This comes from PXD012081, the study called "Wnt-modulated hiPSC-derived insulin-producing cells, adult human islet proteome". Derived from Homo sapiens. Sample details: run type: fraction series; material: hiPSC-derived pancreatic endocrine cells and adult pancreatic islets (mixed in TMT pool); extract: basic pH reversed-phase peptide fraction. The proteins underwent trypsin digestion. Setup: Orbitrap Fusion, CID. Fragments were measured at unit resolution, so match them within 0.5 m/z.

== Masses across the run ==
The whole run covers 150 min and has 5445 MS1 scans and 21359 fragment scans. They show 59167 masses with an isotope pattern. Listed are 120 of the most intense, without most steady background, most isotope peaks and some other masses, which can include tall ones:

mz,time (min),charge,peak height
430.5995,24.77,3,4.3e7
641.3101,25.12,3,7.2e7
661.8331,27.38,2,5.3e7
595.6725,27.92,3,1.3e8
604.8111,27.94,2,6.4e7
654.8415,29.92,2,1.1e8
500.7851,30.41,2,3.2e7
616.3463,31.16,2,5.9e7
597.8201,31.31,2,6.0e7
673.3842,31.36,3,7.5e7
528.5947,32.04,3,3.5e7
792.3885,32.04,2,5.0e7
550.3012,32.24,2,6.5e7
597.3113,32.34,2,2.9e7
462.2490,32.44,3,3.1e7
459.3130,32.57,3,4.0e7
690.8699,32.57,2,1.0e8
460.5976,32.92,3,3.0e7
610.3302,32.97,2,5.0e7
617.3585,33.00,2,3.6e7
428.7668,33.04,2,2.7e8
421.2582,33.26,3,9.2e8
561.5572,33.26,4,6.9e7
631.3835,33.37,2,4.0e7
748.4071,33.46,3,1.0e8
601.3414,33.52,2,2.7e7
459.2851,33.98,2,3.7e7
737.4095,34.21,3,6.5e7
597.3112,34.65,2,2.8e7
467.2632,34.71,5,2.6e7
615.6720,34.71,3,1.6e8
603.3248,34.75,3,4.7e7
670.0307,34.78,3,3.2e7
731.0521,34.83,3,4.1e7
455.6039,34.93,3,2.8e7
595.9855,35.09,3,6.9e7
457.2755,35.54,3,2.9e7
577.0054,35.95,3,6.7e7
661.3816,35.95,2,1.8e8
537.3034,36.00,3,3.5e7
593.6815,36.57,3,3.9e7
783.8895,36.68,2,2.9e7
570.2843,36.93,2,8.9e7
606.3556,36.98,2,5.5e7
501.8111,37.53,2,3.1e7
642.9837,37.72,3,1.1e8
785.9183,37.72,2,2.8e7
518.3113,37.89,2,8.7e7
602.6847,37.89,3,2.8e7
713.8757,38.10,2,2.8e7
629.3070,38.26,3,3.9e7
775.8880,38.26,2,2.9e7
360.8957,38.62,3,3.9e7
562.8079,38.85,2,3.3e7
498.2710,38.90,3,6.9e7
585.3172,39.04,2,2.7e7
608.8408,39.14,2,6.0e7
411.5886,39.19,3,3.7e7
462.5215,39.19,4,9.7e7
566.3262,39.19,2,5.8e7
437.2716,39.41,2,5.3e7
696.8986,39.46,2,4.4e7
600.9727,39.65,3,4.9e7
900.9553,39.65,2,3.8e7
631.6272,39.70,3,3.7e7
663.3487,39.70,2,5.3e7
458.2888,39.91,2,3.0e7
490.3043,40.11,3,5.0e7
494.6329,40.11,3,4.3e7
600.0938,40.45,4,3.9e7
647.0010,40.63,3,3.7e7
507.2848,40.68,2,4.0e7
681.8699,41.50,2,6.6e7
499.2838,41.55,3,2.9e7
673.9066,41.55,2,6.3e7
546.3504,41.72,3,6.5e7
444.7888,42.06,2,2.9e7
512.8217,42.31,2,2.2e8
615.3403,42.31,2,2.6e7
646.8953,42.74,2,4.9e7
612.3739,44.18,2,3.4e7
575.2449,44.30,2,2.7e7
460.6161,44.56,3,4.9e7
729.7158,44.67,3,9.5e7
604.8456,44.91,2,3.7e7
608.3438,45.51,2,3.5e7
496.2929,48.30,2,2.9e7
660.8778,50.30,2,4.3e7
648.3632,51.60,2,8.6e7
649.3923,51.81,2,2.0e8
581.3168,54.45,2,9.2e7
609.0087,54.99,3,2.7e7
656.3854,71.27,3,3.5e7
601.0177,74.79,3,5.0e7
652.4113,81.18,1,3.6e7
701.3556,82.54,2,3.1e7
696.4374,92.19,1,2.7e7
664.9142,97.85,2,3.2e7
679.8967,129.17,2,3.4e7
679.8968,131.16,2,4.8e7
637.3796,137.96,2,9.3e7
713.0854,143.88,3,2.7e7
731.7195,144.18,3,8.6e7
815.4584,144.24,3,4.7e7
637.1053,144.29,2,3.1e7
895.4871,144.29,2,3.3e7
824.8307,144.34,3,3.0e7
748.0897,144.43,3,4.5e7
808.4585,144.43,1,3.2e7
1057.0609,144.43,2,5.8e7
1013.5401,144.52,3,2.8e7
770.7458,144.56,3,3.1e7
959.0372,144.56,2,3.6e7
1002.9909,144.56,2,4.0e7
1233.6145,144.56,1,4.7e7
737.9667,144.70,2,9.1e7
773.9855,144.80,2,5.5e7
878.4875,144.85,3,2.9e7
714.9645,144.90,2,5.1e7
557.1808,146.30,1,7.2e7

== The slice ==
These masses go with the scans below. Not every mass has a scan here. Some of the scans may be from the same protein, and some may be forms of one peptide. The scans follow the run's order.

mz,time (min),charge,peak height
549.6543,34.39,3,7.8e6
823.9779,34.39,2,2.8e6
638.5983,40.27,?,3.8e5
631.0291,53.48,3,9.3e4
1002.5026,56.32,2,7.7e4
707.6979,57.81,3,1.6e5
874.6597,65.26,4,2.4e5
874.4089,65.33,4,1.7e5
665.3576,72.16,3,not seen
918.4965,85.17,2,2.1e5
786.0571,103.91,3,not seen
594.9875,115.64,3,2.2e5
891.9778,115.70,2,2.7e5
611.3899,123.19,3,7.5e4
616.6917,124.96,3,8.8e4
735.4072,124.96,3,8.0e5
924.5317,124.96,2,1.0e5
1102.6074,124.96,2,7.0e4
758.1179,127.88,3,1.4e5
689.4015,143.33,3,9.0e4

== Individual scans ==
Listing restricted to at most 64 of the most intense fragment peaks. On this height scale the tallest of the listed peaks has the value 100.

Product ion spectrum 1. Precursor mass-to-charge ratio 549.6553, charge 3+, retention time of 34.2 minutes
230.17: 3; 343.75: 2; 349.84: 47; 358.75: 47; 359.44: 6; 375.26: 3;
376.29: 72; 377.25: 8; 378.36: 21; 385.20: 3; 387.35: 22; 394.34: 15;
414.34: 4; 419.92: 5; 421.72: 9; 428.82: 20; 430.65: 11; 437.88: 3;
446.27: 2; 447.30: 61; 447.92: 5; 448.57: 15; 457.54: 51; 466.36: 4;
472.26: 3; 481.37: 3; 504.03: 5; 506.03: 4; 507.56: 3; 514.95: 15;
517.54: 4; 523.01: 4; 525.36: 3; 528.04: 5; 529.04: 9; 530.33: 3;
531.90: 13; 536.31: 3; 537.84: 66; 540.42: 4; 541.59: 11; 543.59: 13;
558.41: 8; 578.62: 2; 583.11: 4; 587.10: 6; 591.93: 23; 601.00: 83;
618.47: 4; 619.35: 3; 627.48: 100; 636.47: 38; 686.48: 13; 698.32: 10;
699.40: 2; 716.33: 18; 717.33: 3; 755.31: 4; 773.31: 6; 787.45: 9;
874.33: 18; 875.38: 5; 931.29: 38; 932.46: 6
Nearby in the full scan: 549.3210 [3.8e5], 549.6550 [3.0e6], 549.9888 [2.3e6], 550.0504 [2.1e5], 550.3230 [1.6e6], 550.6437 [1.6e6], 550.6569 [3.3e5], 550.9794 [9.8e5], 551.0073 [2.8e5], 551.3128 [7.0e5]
Rank 1: (tmt)-SLQQTSGPATAK(tmt) 99%
Source protein: Microtubule-associated protein 2 (MAP2, P11137)
Assignments: 627.48 b11-H2O++; 601.00 b10++; 376.29 y1+; 447.30 y2+; 457.54 b7-H2O++; 358.75 y5++; 636.47 b11++; 931.29 b7+; 591.93 b10-H2O++; 387.35 y6++; 378.36 y6-H2O++; 428.82 b6-H2O++; 874.33 b6+; 716.33 y5+; 394.34 b5++; 514.95 b8++; 686.48 b4+; 430.65 y7++; 698.32 y5-H2O+; 421.72 y7-H2O++; 787.45 b5+; 558.41 b3+; 377.25 y1+ isotope; 932.46 b7+ isotope; 875.38 b6+ isotope; 466.36 b7++; 540.42 b3-H2O+; 717.33 y5+ isotope; 481.37 y8++; 437.88 b6++

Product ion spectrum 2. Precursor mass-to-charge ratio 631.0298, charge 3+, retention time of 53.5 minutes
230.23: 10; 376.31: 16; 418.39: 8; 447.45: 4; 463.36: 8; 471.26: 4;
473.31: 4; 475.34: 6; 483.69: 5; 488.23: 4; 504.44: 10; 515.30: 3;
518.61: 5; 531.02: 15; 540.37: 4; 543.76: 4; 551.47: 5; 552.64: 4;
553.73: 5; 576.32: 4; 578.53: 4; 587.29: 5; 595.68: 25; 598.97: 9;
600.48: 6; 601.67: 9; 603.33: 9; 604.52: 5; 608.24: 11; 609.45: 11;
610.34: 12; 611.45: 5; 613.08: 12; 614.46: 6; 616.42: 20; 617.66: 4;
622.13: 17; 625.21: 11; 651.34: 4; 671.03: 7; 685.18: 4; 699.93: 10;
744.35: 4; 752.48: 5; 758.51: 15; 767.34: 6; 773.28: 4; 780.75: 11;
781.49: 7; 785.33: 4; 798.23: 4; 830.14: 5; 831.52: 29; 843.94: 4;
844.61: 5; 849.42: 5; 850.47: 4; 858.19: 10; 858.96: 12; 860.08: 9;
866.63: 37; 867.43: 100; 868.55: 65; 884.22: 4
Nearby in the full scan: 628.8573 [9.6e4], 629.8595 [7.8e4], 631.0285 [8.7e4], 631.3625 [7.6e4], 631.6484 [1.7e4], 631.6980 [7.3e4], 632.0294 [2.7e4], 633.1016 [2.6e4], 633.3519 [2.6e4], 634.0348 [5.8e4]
Rank 1: (tmt)-TGYSFVNC(cam)K(tmt)K(tmt) 99%
Source protein: Elongation factor Ts, mitochondrial (TSFM, P43897)
Assignments: 376.31 y1+; 758.51 b9++; 610.34 a4+; 780.75 y9++; 625.21 precursor-H2O+++; 504.44 y4++; 671.03 y7++; 752.48 y8++; 785.33 b5+

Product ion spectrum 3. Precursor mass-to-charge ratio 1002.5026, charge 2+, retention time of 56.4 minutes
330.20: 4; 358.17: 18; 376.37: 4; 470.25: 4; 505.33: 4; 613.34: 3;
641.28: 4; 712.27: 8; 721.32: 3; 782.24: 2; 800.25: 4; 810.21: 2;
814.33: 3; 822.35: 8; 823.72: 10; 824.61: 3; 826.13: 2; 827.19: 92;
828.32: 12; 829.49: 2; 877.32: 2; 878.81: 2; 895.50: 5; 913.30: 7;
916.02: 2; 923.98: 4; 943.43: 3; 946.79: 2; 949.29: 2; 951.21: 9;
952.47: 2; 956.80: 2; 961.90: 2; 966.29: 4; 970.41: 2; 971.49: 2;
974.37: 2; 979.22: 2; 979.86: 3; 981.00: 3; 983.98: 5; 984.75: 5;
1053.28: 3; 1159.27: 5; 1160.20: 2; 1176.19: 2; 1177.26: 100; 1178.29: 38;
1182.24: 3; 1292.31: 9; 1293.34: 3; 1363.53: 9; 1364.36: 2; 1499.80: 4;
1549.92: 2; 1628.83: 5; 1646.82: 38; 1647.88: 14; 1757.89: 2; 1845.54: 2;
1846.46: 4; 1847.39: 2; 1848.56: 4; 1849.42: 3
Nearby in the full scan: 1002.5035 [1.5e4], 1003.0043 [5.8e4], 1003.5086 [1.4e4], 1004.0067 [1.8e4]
Rank 1: (tmt)-QPWADPEETSEEK(tmt) 99%
Source protein: Vesicular glutamate transporter 2 (SLC17A6, Q9P2U8)
Assignments: 1177.26 y8+; 827.19 b5+; 1178.29 y8+ isotope; 1646.82 y12+; 358.17 b1+; 1647.88 y12+ isotope; 828.32 b5+ isotope; 823.72 y12++; 951.21 y6+; 1363.53 y10+; 1292.31 y9+; 822.35 y5+; 712.27 b4+; 330.20 a1+; 505.33 y2+; 376.37 y1+; 641.28 b3+; 1499.80 b11+; 721.32 y4+; 613.34 a3+; 1293.34 y9+ isotope; 1053.28 b7+; 810.21 b5-NH3+; 1364.36 y10+ isotope

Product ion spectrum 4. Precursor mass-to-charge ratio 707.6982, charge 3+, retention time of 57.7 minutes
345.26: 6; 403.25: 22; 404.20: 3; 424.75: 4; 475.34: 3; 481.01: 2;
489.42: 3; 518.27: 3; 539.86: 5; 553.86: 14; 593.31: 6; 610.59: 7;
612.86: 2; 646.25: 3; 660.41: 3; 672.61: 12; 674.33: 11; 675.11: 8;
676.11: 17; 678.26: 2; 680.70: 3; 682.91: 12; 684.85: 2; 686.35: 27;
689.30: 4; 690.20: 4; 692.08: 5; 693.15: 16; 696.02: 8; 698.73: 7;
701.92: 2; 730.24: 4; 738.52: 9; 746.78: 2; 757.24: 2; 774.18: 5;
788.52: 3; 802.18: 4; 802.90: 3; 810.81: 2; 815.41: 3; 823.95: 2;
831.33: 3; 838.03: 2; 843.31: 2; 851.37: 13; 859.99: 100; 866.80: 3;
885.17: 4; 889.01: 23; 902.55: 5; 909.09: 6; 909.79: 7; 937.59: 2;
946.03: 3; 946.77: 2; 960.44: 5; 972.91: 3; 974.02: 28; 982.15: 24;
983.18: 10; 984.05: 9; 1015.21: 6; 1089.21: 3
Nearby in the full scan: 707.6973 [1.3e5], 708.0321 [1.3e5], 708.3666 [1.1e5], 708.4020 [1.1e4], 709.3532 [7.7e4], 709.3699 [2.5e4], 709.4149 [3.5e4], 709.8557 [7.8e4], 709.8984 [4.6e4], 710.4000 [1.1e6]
Rank 1: (tmt)-DFTVREELQQQDVER 99%
Source protein: CBP80/20-dependent translation initiation factor (CTIF, O43310)
Assignments: 859.99 b12++; 974.02 b14++; 889.01 y14++; 403.25 y3+; 553.86 b7++; 851.37 b12-H2O++ or b12-NH3++; 674.33 b9++ or b4-H2O+; 738.52 b10++; 345.26 b1+; 593.31 b3+; 902.55 y7+; 646.25 y5+; 404.20 y3+ isotope; 815.41 y13++; 518.27 y4+

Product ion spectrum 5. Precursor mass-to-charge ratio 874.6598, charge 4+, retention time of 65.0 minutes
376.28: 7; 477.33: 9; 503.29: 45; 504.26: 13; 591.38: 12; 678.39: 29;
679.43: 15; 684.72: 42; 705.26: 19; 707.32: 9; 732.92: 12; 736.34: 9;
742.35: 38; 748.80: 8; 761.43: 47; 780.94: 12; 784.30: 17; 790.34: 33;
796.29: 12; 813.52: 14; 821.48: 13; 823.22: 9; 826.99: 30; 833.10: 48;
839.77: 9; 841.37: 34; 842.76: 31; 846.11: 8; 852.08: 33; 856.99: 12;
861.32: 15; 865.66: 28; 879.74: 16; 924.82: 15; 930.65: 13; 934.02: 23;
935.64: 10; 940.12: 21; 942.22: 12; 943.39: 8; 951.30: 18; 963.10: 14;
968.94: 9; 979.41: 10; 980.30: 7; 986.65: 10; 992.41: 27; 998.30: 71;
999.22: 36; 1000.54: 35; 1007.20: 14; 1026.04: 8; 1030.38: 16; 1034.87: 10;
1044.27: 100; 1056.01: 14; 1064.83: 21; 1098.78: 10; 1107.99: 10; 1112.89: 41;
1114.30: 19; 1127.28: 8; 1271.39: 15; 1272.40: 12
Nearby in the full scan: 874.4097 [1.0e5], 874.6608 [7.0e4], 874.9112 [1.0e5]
Rank 1: (tmt)-SAN(deam)GFPYREDEEGAFGEHGSQGTYSNTK(tmt) picked at isotope +1 90%
Source protein: Microtubule-associated protein 2 (MAP2, P11137)
Assignments: 1044.27 b17++; 998.30 y25+++; 833.10 b21+++ or b13-H2O++; 503.29 b3+; 684.72 b10++; 1112.89 b18++; 841.37 y5+; 852.08 b22+++; 790.34 b20+++; 678.39 y4+; 1064.83 y18++; 951.30 b15++; 679.43 y4+ isotope; 813.52 b12++; 504.26 b3+ isotope; 591.38 y3+; 935.64 y16++; 979.41 b16++ or y24+++; 477.33 y2+; 968.94 b25+++; 707.32 b5+; 376.28 y1+

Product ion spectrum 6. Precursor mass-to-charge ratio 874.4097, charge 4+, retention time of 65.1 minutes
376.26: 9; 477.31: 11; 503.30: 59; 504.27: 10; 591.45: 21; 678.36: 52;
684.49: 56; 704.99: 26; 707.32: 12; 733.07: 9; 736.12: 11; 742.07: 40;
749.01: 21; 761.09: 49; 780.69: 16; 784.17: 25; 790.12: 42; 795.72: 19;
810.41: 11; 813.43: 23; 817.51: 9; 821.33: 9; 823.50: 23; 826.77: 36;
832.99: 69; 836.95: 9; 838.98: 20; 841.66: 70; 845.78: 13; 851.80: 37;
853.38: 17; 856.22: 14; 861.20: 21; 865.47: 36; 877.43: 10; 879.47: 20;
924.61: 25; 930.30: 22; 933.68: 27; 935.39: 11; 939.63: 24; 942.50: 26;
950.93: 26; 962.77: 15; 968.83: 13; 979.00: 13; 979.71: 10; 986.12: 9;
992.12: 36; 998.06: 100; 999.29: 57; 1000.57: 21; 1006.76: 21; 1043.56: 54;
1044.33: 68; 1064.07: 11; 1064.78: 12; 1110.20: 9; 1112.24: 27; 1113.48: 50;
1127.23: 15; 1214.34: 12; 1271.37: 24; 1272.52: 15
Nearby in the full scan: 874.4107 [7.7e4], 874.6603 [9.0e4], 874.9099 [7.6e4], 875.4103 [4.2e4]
Rank 1: (tmt)-SAN(deam)GFPYREDEEGAFGEHGSQGTYSNTK(tmt) 95%
Source protein: Microtubule-associated protein 2 (MAP2, P11137)
Assignments: 1044.33 b17++; 503.30 b3+; 684.49 b10++; 678.36 y4+; 761.09 b19+++; 790.12 b20+++; 742.07 b18+++; 851.80 b22+++; 704.99 y11++; 950.93 b15++; 942.50 y6+; 813.43 b12++; 749.01 b11++; 591.45 y3+; 1064.78 y18++; 707.32 b5+; 477.31 y2+; 935.39 y16++; 877.43 b14++; 504.27 b3+ isotope; 979.71 b16++; 376.26 y1+

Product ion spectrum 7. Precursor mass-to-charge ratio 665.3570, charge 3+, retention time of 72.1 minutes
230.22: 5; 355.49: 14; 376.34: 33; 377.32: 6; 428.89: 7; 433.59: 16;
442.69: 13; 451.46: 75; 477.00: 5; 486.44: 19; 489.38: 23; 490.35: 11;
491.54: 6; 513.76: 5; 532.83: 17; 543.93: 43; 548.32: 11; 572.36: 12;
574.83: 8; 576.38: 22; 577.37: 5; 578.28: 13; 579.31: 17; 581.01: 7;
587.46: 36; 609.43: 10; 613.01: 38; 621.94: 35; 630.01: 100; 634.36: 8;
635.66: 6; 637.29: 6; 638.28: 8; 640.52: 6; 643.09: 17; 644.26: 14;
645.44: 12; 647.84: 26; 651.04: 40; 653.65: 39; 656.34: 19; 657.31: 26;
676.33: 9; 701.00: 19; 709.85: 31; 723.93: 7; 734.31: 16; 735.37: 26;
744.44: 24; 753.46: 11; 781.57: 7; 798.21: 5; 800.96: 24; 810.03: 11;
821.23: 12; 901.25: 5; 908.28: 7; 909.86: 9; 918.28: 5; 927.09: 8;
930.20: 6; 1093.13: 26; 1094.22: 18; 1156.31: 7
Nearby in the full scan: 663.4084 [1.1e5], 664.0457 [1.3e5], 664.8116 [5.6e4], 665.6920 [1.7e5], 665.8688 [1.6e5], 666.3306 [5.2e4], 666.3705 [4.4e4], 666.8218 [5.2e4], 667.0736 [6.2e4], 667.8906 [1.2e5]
Rank 1: (tmt)-AISAHFDDSSASSLK(tmt) 99%
Source protein: Core histone macro-H2A.2 (MACROH2A2, Q9P0M6)
Assignments: 543.93 b8++; 587.46 b9++; 621.94 b10-H2O++; 376.34 y1+; 709.85 b12++; 657.31 b11-H2O++; 800.96 b14-H2O++; 744.44 b13-H2O++; 489.38 y2+; 576.38 y3+; 486.44 b7++; 701.00 b12-H2O++; 734.31 y5+; 355.49 b5++; 578.28 b9-H2O++; 572.36 b4+; 810.03 b14++; 753.46 b13++; 634.36 y10-H2O++; 428.89 b6++; 377.32 y1+ isotope; 577.37 y3+ isotope

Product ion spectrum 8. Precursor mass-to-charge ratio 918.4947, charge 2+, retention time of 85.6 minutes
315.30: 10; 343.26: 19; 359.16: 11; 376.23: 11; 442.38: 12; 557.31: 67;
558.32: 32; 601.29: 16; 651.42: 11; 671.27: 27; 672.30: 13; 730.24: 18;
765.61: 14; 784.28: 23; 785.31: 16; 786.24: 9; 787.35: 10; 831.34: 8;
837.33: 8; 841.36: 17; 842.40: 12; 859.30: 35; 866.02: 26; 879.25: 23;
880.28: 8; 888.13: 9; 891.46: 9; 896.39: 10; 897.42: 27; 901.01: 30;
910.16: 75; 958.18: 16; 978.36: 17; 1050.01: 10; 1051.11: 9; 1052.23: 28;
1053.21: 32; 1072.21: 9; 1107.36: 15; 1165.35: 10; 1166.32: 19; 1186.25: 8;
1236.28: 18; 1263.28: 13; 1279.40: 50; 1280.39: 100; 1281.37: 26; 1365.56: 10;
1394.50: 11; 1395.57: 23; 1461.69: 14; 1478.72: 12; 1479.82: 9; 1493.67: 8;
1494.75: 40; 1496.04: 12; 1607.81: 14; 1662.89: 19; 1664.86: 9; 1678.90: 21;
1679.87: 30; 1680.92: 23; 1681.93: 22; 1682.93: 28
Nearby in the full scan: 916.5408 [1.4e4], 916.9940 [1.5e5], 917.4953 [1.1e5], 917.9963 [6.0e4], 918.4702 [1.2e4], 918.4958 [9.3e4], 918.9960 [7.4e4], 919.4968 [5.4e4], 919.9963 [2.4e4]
Rank 1: (tmt)-IVDNLGASGNSLYQR 99%
Source protein: Superkiller complex protein 3 (SKIC3, Q6PGP7)
Assignments: 910.16 precursor-NH3++; 557.31 b3+; 1279.40 y12+; 558.32 b3+ isotope; 1052.23 y10+; 671.27 b4+; 784.28 b5+; 343.26 b1+; 841.36 b6+; 978.36 y9-NH3+; 672.30 b4+ isotope; 842.40 b6+ isotope; 442.38 b2+; 1394.50 y13+; 315.30 a1+; 1165.35 y11+; 837.33 y7+; 1493.67 y14+; 831.34 b14++

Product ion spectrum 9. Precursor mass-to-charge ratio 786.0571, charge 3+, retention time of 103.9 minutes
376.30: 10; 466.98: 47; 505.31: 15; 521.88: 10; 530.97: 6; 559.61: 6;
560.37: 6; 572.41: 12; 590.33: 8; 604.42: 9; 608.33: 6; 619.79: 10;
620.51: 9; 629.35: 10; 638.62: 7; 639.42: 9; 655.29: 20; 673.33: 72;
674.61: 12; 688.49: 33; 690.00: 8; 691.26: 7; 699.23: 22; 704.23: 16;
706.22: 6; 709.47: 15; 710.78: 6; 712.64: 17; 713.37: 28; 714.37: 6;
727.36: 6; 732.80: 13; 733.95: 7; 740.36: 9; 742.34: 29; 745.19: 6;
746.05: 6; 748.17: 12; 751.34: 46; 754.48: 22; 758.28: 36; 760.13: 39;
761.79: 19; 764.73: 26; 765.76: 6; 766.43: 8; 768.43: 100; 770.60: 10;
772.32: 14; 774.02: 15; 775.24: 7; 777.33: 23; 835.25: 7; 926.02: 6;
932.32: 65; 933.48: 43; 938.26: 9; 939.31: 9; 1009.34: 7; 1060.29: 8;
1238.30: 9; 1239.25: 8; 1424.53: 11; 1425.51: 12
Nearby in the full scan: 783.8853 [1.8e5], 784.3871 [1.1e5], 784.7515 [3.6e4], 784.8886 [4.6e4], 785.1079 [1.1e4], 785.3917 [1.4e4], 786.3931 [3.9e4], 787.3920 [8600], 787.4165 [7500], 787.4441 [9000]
Rank 1: (tmt)-SYGATTQAN(deam)GGWPSGWEK(tmt) 90%
Source protein: Vesicular glutamate transporter 2 (SLC17A6, Q9P2U8)
Assignments: 932.32 y6+; 466.98 y6++; 933.48 y6+ isotope; 761.79 b13++; 712.64 b12++; 505.31 y2+; 774.02 y12++; 709.47 b5+; 1425.51 b12+ isotope; 748.17 y4+; 674.61 y10++; 1424.53 b12+; 376.30 y1+; 619.79 b11++; 939.31 y16++; 590.33 b4-H2O+; 1009.34 b8+; 835.25 y5+; 608.33 b4+

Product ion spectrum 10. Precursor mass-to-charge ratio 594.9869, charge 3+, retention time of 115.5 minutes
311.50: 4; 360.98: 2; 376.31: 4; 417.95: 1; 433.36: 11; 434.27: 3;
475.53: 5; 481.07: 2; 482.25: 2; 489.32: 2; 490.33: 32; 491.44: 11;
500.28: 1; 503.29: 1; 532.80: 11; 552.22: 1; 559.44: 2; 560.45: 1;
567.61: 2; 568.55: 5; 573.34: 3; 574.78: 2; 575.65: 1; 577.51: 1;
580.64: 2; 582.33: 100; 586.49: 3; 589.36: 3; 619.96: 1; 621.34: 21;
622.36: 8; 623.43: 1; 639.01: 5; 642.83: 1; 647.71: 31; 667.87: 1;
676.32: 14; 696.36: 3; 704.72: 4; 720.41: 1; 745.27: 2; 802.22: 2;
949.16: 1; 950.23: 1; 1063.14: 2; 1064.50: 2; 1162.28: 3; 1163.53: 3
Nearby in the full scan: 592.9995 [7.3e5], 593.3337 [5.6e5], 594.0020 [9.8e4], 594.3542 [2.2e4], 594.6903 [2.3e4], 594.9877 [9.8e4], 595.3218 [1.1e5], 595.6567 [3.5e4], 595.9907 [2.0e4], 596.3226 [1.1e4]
Rank 1: (tmt)-TDEGLGFNVMGGK(tmt) 99%
Source protein: Protein lin-7 homolog A (LIN7A, O14910)
Assignments: 490.33 y3+; 647.71 b10++; 621.34 y4+; 676.32 b11++; 433.36 y2+; 622.36 y4+ isotope; 475.53 b7++; 376.31 y1+; 434.27 y2+ isotope; 745.27 b5+

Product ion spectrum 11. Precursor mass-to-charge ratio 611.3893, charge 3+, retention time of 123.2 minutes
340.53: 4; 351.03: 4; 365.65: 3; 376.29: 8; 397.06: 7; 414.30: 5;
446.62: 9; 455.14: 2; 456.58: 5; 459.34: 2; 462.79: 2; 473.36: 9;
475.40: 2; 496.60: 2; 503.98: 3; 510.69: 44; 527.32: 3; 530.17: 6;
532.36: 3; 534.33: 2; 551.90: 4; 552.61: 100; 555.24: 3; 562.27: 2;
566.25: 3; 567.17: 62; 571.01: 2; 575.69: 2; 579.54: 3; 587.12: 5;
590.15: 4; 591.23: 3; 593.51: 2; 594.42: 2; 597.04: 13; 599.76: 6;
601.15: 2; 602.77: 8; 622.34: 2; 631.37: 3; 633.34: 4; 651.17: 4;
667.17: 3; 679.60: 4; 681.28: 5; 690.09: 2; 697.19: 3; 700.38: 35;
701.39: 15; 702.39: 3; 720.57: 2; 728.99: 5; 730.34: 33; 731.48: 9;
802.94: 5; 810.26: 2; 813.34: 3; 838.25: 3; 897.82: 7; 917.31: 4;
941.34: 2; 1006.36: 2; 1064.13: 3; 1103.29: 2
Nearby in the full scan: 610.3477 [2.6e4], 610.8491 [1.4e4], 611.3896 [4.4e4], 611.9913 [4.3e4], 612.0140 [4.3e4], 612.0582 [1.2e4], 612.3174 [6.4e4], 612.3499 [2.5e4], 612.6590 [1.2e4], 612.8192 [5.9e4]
Rank 1: (tmt)-LAAGHLVQLPAGVK(tmt) 99%
Source protein: Lanosterol 14-alpha demethylase (CYP51A1, Q16850)
Assignments: 567.17 b9++; 510.69 b8++; 700.38 y5+; 701.39 y5+ isotope; 446.62 b7++; 376.29 y1+; 414.30 b2+; 728.99 b13++; 532.36 y3+

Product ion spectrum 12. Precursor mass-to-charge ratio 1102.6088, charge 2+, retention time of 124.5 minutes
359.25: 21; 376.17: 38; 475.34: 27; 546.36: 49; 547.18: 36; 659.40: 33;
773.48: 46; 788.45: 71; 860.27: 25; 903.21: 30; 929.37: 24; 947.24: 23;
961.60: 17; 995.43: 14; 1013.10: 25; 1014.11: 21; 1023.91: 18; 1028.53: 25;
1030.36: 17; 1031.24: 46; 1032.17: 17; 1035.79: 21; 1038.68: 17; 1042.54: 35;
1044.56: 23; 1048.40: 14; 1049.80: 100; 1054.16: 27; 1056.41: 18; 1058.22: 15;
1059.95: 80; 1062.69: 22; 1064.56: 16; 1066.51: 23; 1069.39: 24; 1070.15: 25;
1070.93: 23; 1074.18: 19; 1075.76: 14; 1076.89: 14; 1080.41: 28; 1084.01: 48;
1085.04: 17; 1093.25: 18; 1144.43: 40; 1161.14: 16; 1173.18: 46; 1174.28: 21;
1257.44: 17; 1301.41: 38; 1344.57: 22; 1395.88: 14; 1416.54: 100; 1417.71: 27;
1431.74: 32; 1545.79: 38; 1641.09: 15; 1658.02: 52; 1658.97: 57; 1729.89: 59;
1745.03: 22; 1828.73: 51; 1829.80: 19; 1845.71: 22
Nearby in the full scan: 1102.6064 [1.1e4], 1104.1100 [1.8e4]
Rank 1: (tmt)-ETSPESSLIQDEIAVK(tmt) 99%
Source protein: Microtubule-associated protein 2 (MAP2, P11137)
Assignments: 1416.54 b11+; 788.45 y5+; 1729.89 b14+; 1658.97 y13+ isotope; 1658.02 y13+; 1828.73 b15+; 546.36 y3+; 773.48 b5+; 1031.24 y7+; 1144.43 y8+; 1545.79 b12+; 376.17 y1+; 1301.41 b10+; 1042.54 b8-H2O+; 659.40 y4+; 1431.74 y11+; 903.21 y6+; 475.34 y2+; 1417.71 b11+ isotope; 860.27 b6+; 929.37 b7-H2O+; 947.24 b7+; 1344.57 y10+; 1845.71 y15+; 1745.03 y14+; 359.25 b1+ or y1-NH3+; 1829.80 b15+ isotope; 1257.44 y9+; 1032.17 y7+ isotope

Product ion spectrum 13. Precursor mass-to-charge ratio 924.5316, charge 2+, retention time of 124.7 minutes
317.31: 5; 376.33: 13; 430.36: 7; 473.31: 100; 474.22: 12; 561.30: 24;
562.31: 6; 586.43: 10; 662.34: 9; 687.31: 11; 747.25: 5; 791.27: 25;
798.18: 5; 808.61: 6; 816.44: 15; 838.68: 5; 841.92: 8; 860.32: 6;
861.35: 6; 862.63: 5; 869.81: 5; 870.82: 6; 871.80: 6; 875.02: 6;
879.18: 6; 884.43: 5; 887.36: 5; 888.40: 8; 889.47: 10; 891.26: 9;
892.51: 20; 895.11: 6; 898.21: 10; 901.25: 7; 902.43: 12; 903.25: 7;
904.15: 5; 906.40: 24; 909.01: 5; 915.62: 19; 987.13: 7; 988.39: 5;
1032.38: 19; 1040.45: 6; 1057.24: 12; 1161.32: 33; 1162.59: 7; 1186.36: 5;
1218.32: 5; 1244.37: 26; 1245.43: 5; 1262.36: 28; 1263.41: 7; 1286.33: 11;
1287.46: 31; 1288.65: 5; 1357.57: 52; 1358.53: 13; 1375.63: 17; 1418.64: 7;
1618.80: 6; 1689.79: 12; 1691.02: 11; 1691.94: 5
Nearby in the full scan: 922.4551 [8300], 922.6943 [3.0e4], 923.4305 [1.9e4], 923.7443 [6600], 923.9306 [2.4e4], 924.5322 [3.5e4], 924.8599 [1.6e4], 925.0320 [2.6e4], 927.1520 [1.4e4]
Rank 1: (tmt)-SIMTEQLETIPK(tmt) 99%
Source protein: Microtubule-associated protein 2 (MAP2, P11137)
Assignments: 473.31 y2+; 1357.57 b10-H2O+; 1161.32 b8+; 1287.46 y9+; 1262.36 b9+; 1244.37 b9-H2O+; 791.27 b5+; 561.30 b3+; 915.62 precursor-H2O++; 1032.38 b7+; 1375.63 b10+; 816.44 y5+; 376.33 y1+; 474.22 y2+ isotope; 902.43 b6-NH3+; 1057.24 y7+; 687.31 y4+; 586.43 y3+; 891.26 a6+; 662.34 b4+; 430.36 b2+; 901.25 b6-H2O+; 903.25 b6-NH3+ isotope; 1263.41 b9+ isotope; 1418.64 y10+; 562.31 b3+ isotope; 1040.45 y7-NH3+; 1186.36 y8+; 1288.65 y9+ isotope

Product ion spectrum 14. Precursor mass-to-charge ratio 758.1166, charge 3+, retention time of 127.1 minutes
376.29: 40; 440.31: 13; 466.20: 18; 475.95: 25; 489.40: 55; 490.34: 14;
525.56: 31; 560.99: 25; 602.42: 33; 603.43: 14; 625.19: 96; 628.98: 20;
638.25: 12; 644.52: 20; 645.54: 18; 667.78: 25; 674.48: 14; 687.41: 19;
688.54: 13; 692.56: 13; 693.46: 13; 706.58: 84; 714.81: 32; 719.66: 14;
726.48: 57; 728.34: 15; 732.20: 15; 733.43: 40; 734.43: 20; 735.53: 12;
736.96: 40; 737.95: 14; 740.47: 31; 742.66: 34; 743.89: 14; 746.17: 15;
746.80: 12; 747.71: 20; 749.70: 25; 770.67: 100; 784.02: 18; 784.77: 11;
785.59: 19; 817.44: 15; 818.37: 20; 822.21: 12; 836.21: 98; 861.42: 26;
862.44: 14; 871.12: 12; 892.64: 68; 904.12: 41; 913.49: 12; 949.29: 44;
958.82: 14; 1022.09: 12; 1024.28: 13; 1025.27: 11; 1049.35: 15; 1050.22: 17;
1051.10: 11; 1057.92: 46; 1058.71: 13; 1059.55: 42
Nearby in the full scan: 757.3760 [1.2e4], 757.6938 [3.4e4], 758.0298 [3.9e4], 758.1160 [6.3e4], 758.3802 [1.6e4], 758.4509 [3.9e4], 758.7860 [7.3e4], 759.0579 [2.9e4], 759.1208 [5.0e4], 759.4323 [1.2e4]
Rank 1: (tmt)-YK(tmt)EAVAQYQMIIK(tmt) 99%
Source protein: Superkiller complex protein 3 (SKIC3, Q6PGP7)
Assignments: 770.67 b9++; 836.21 b10++; 625.19 b7++; 706.58 b8++; 892.64 b11++; 489.40 y2+; 949.29 b12++; 376.29 y1+; 733.43 y4+; 602.42 y3+; 525.56 b5++; 861.42 y5+; 560.99 b6++; 475.95 b4++; 734.43 y4+ isotope; 490.34 y2+ isotope; 603.43 y3+ isotope; 440.31 b3++

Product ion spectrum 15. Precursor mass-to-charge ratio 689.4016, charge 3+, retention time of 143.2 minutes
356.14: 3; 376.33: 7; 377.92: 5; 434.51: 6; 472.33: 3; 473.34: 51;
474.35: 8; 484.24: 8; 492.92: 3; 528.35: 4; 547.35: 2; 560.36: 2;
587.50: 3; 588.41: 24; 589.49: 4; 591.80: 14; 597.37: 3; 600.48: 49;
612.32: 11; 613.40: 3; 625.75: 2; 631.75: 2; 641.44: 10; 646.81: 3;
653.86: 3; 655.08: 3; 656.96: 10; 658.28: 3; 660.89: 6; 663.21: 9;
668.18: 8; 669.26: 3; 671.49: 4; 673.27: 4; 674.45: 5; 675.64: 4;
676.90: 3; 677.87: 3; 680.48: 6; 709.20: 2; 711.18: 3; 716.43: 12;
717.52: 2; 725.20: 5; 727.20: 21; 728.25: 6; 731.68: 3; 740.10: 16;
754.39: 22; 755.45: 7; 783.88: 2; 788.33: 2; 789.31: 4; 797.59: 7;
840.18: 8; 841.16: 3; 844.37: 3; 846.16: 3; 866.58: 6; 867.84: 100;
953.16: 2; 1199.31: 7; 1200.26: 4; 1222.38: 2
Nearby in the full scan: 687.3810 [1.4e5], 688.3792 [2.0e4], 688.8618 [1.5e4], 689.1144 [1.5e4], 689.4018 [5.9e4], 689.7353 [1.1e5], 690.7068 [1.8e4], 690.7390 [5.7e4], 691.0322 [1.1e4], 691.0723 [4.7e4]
Rank 1: (tmt)-NALLLLPEEQQDPK(tmt) 99%
Source protein: CCR4-NOT transcription complex subunit 10 (CNOT10, Q9H9A5)
Assignments: 473.34 y2+; 600.48 y8++; 588.41 y3+; 754.39 b5+; 740.10 b11++; 591.80 y8-NH3++ or y8-H2O++; 716.43 y4+; 612.32 b9++; 656.96 y9++; 641.44 b4+; 474.35 y2+ isotope; 797.59 b12++; 376.33 y1+; 755.45 b5+ isotope; 528.35 b3+; 589.49 y3+ isotope; 547.35 b8++; 717.52 y4+ isotope

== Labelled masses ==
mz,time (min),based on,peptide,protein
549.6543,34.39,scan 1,(tmt)-SLQQTSGPATAK(tmt),MAP2
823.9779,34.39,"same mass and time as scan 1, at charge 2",(tmt)-SLQQTSGPATAK(tmt),MAP2
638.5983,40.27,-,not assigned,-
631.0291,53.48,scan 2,(tmt)-TGYSFVNC(cam)K(tmt)K(tmt),TSFM
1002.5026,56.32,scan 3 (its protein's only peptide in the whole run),(tmt)-QPWADPEETSEEK(tmt),SLC17A6 (rests on one peptide)
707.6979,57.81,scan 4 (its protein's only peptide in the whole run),(tmt)-DFTVREELQQQDVER,CTIF (rests on one peptide)
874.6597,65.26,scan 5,(tmt)-SAN(deam)GFPYREDEEGAFGEHGSQGTYSNTK(tmt) picked at isotope +1,MAP2
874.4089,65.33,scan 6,(tmt)-SAN(deam)GFPYREDEEGAFGEHGSQGTYSNTK(tmt),MAP2
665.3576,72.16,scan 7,(tmt)-AISAHFDDSSASSLK(tmt),MACROH2A2
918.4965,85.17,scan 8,(tmt)-IVDNLGASGNSLYQR,SKIC3
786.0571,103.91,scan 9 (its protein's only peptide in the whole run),(tmt)-SYGATTQAN(deam)GGWPSGWEK(tmt),SLC17A6 (rests on one peptide)
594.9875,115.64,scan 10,(tmt)-TDEGLGFNVMGGK(tmt),LIN7A
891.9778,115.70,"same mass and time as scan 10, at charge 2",(tmt)-TDEGLGFNVMGGK(tmt),LIN7A
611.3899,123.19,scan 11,(tmt)-LAAGHLVQLPAGVK(tmt),CYP51A1
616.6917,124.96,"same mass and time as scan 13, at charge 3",(tmt)-SIMTEQLETIPK(tmt),MAP2
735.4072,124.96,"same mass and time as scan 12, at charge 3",(tmt)-ETSPESSLIQDEIAVK(tmt),MAP2
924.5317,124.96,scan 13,(tmt)-SIMTEQLETIPK(tmt),MAP2
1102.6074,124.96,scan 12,(tmt)-ETSPESSLIQDEIAVK(tmt),MAP2
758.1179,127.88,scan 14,(tmt)-YK(tmt)EAVAQYQMIIK(tmt),SKIC3
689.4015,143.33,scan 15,(tmt)-NALLLLPEEQQDPK(tmt),CNOT10

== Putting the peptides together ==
- Scans 1, 5, 6, 12 and 13: 4 peptides of Microtubule-associated protein 2 (MAP2, P11137). These scans cover residues 44-71, 352-363, 1153-1168 and 1398-1409 of its 1827 residues.
- Scans 3 and 9: 2 peptides of Vesicular glutamate transporter 2 (SLC17A6, Q9P2U8). These scans cover residues 503-515 and 543-560 of its 582 residues.
- Scans 8 and 14: 2 peptides of Superkiller complex protein 3 (SKIC3, Q6PGP7). These scans cover residues 335-349 and 648-660 of its 1564 residues.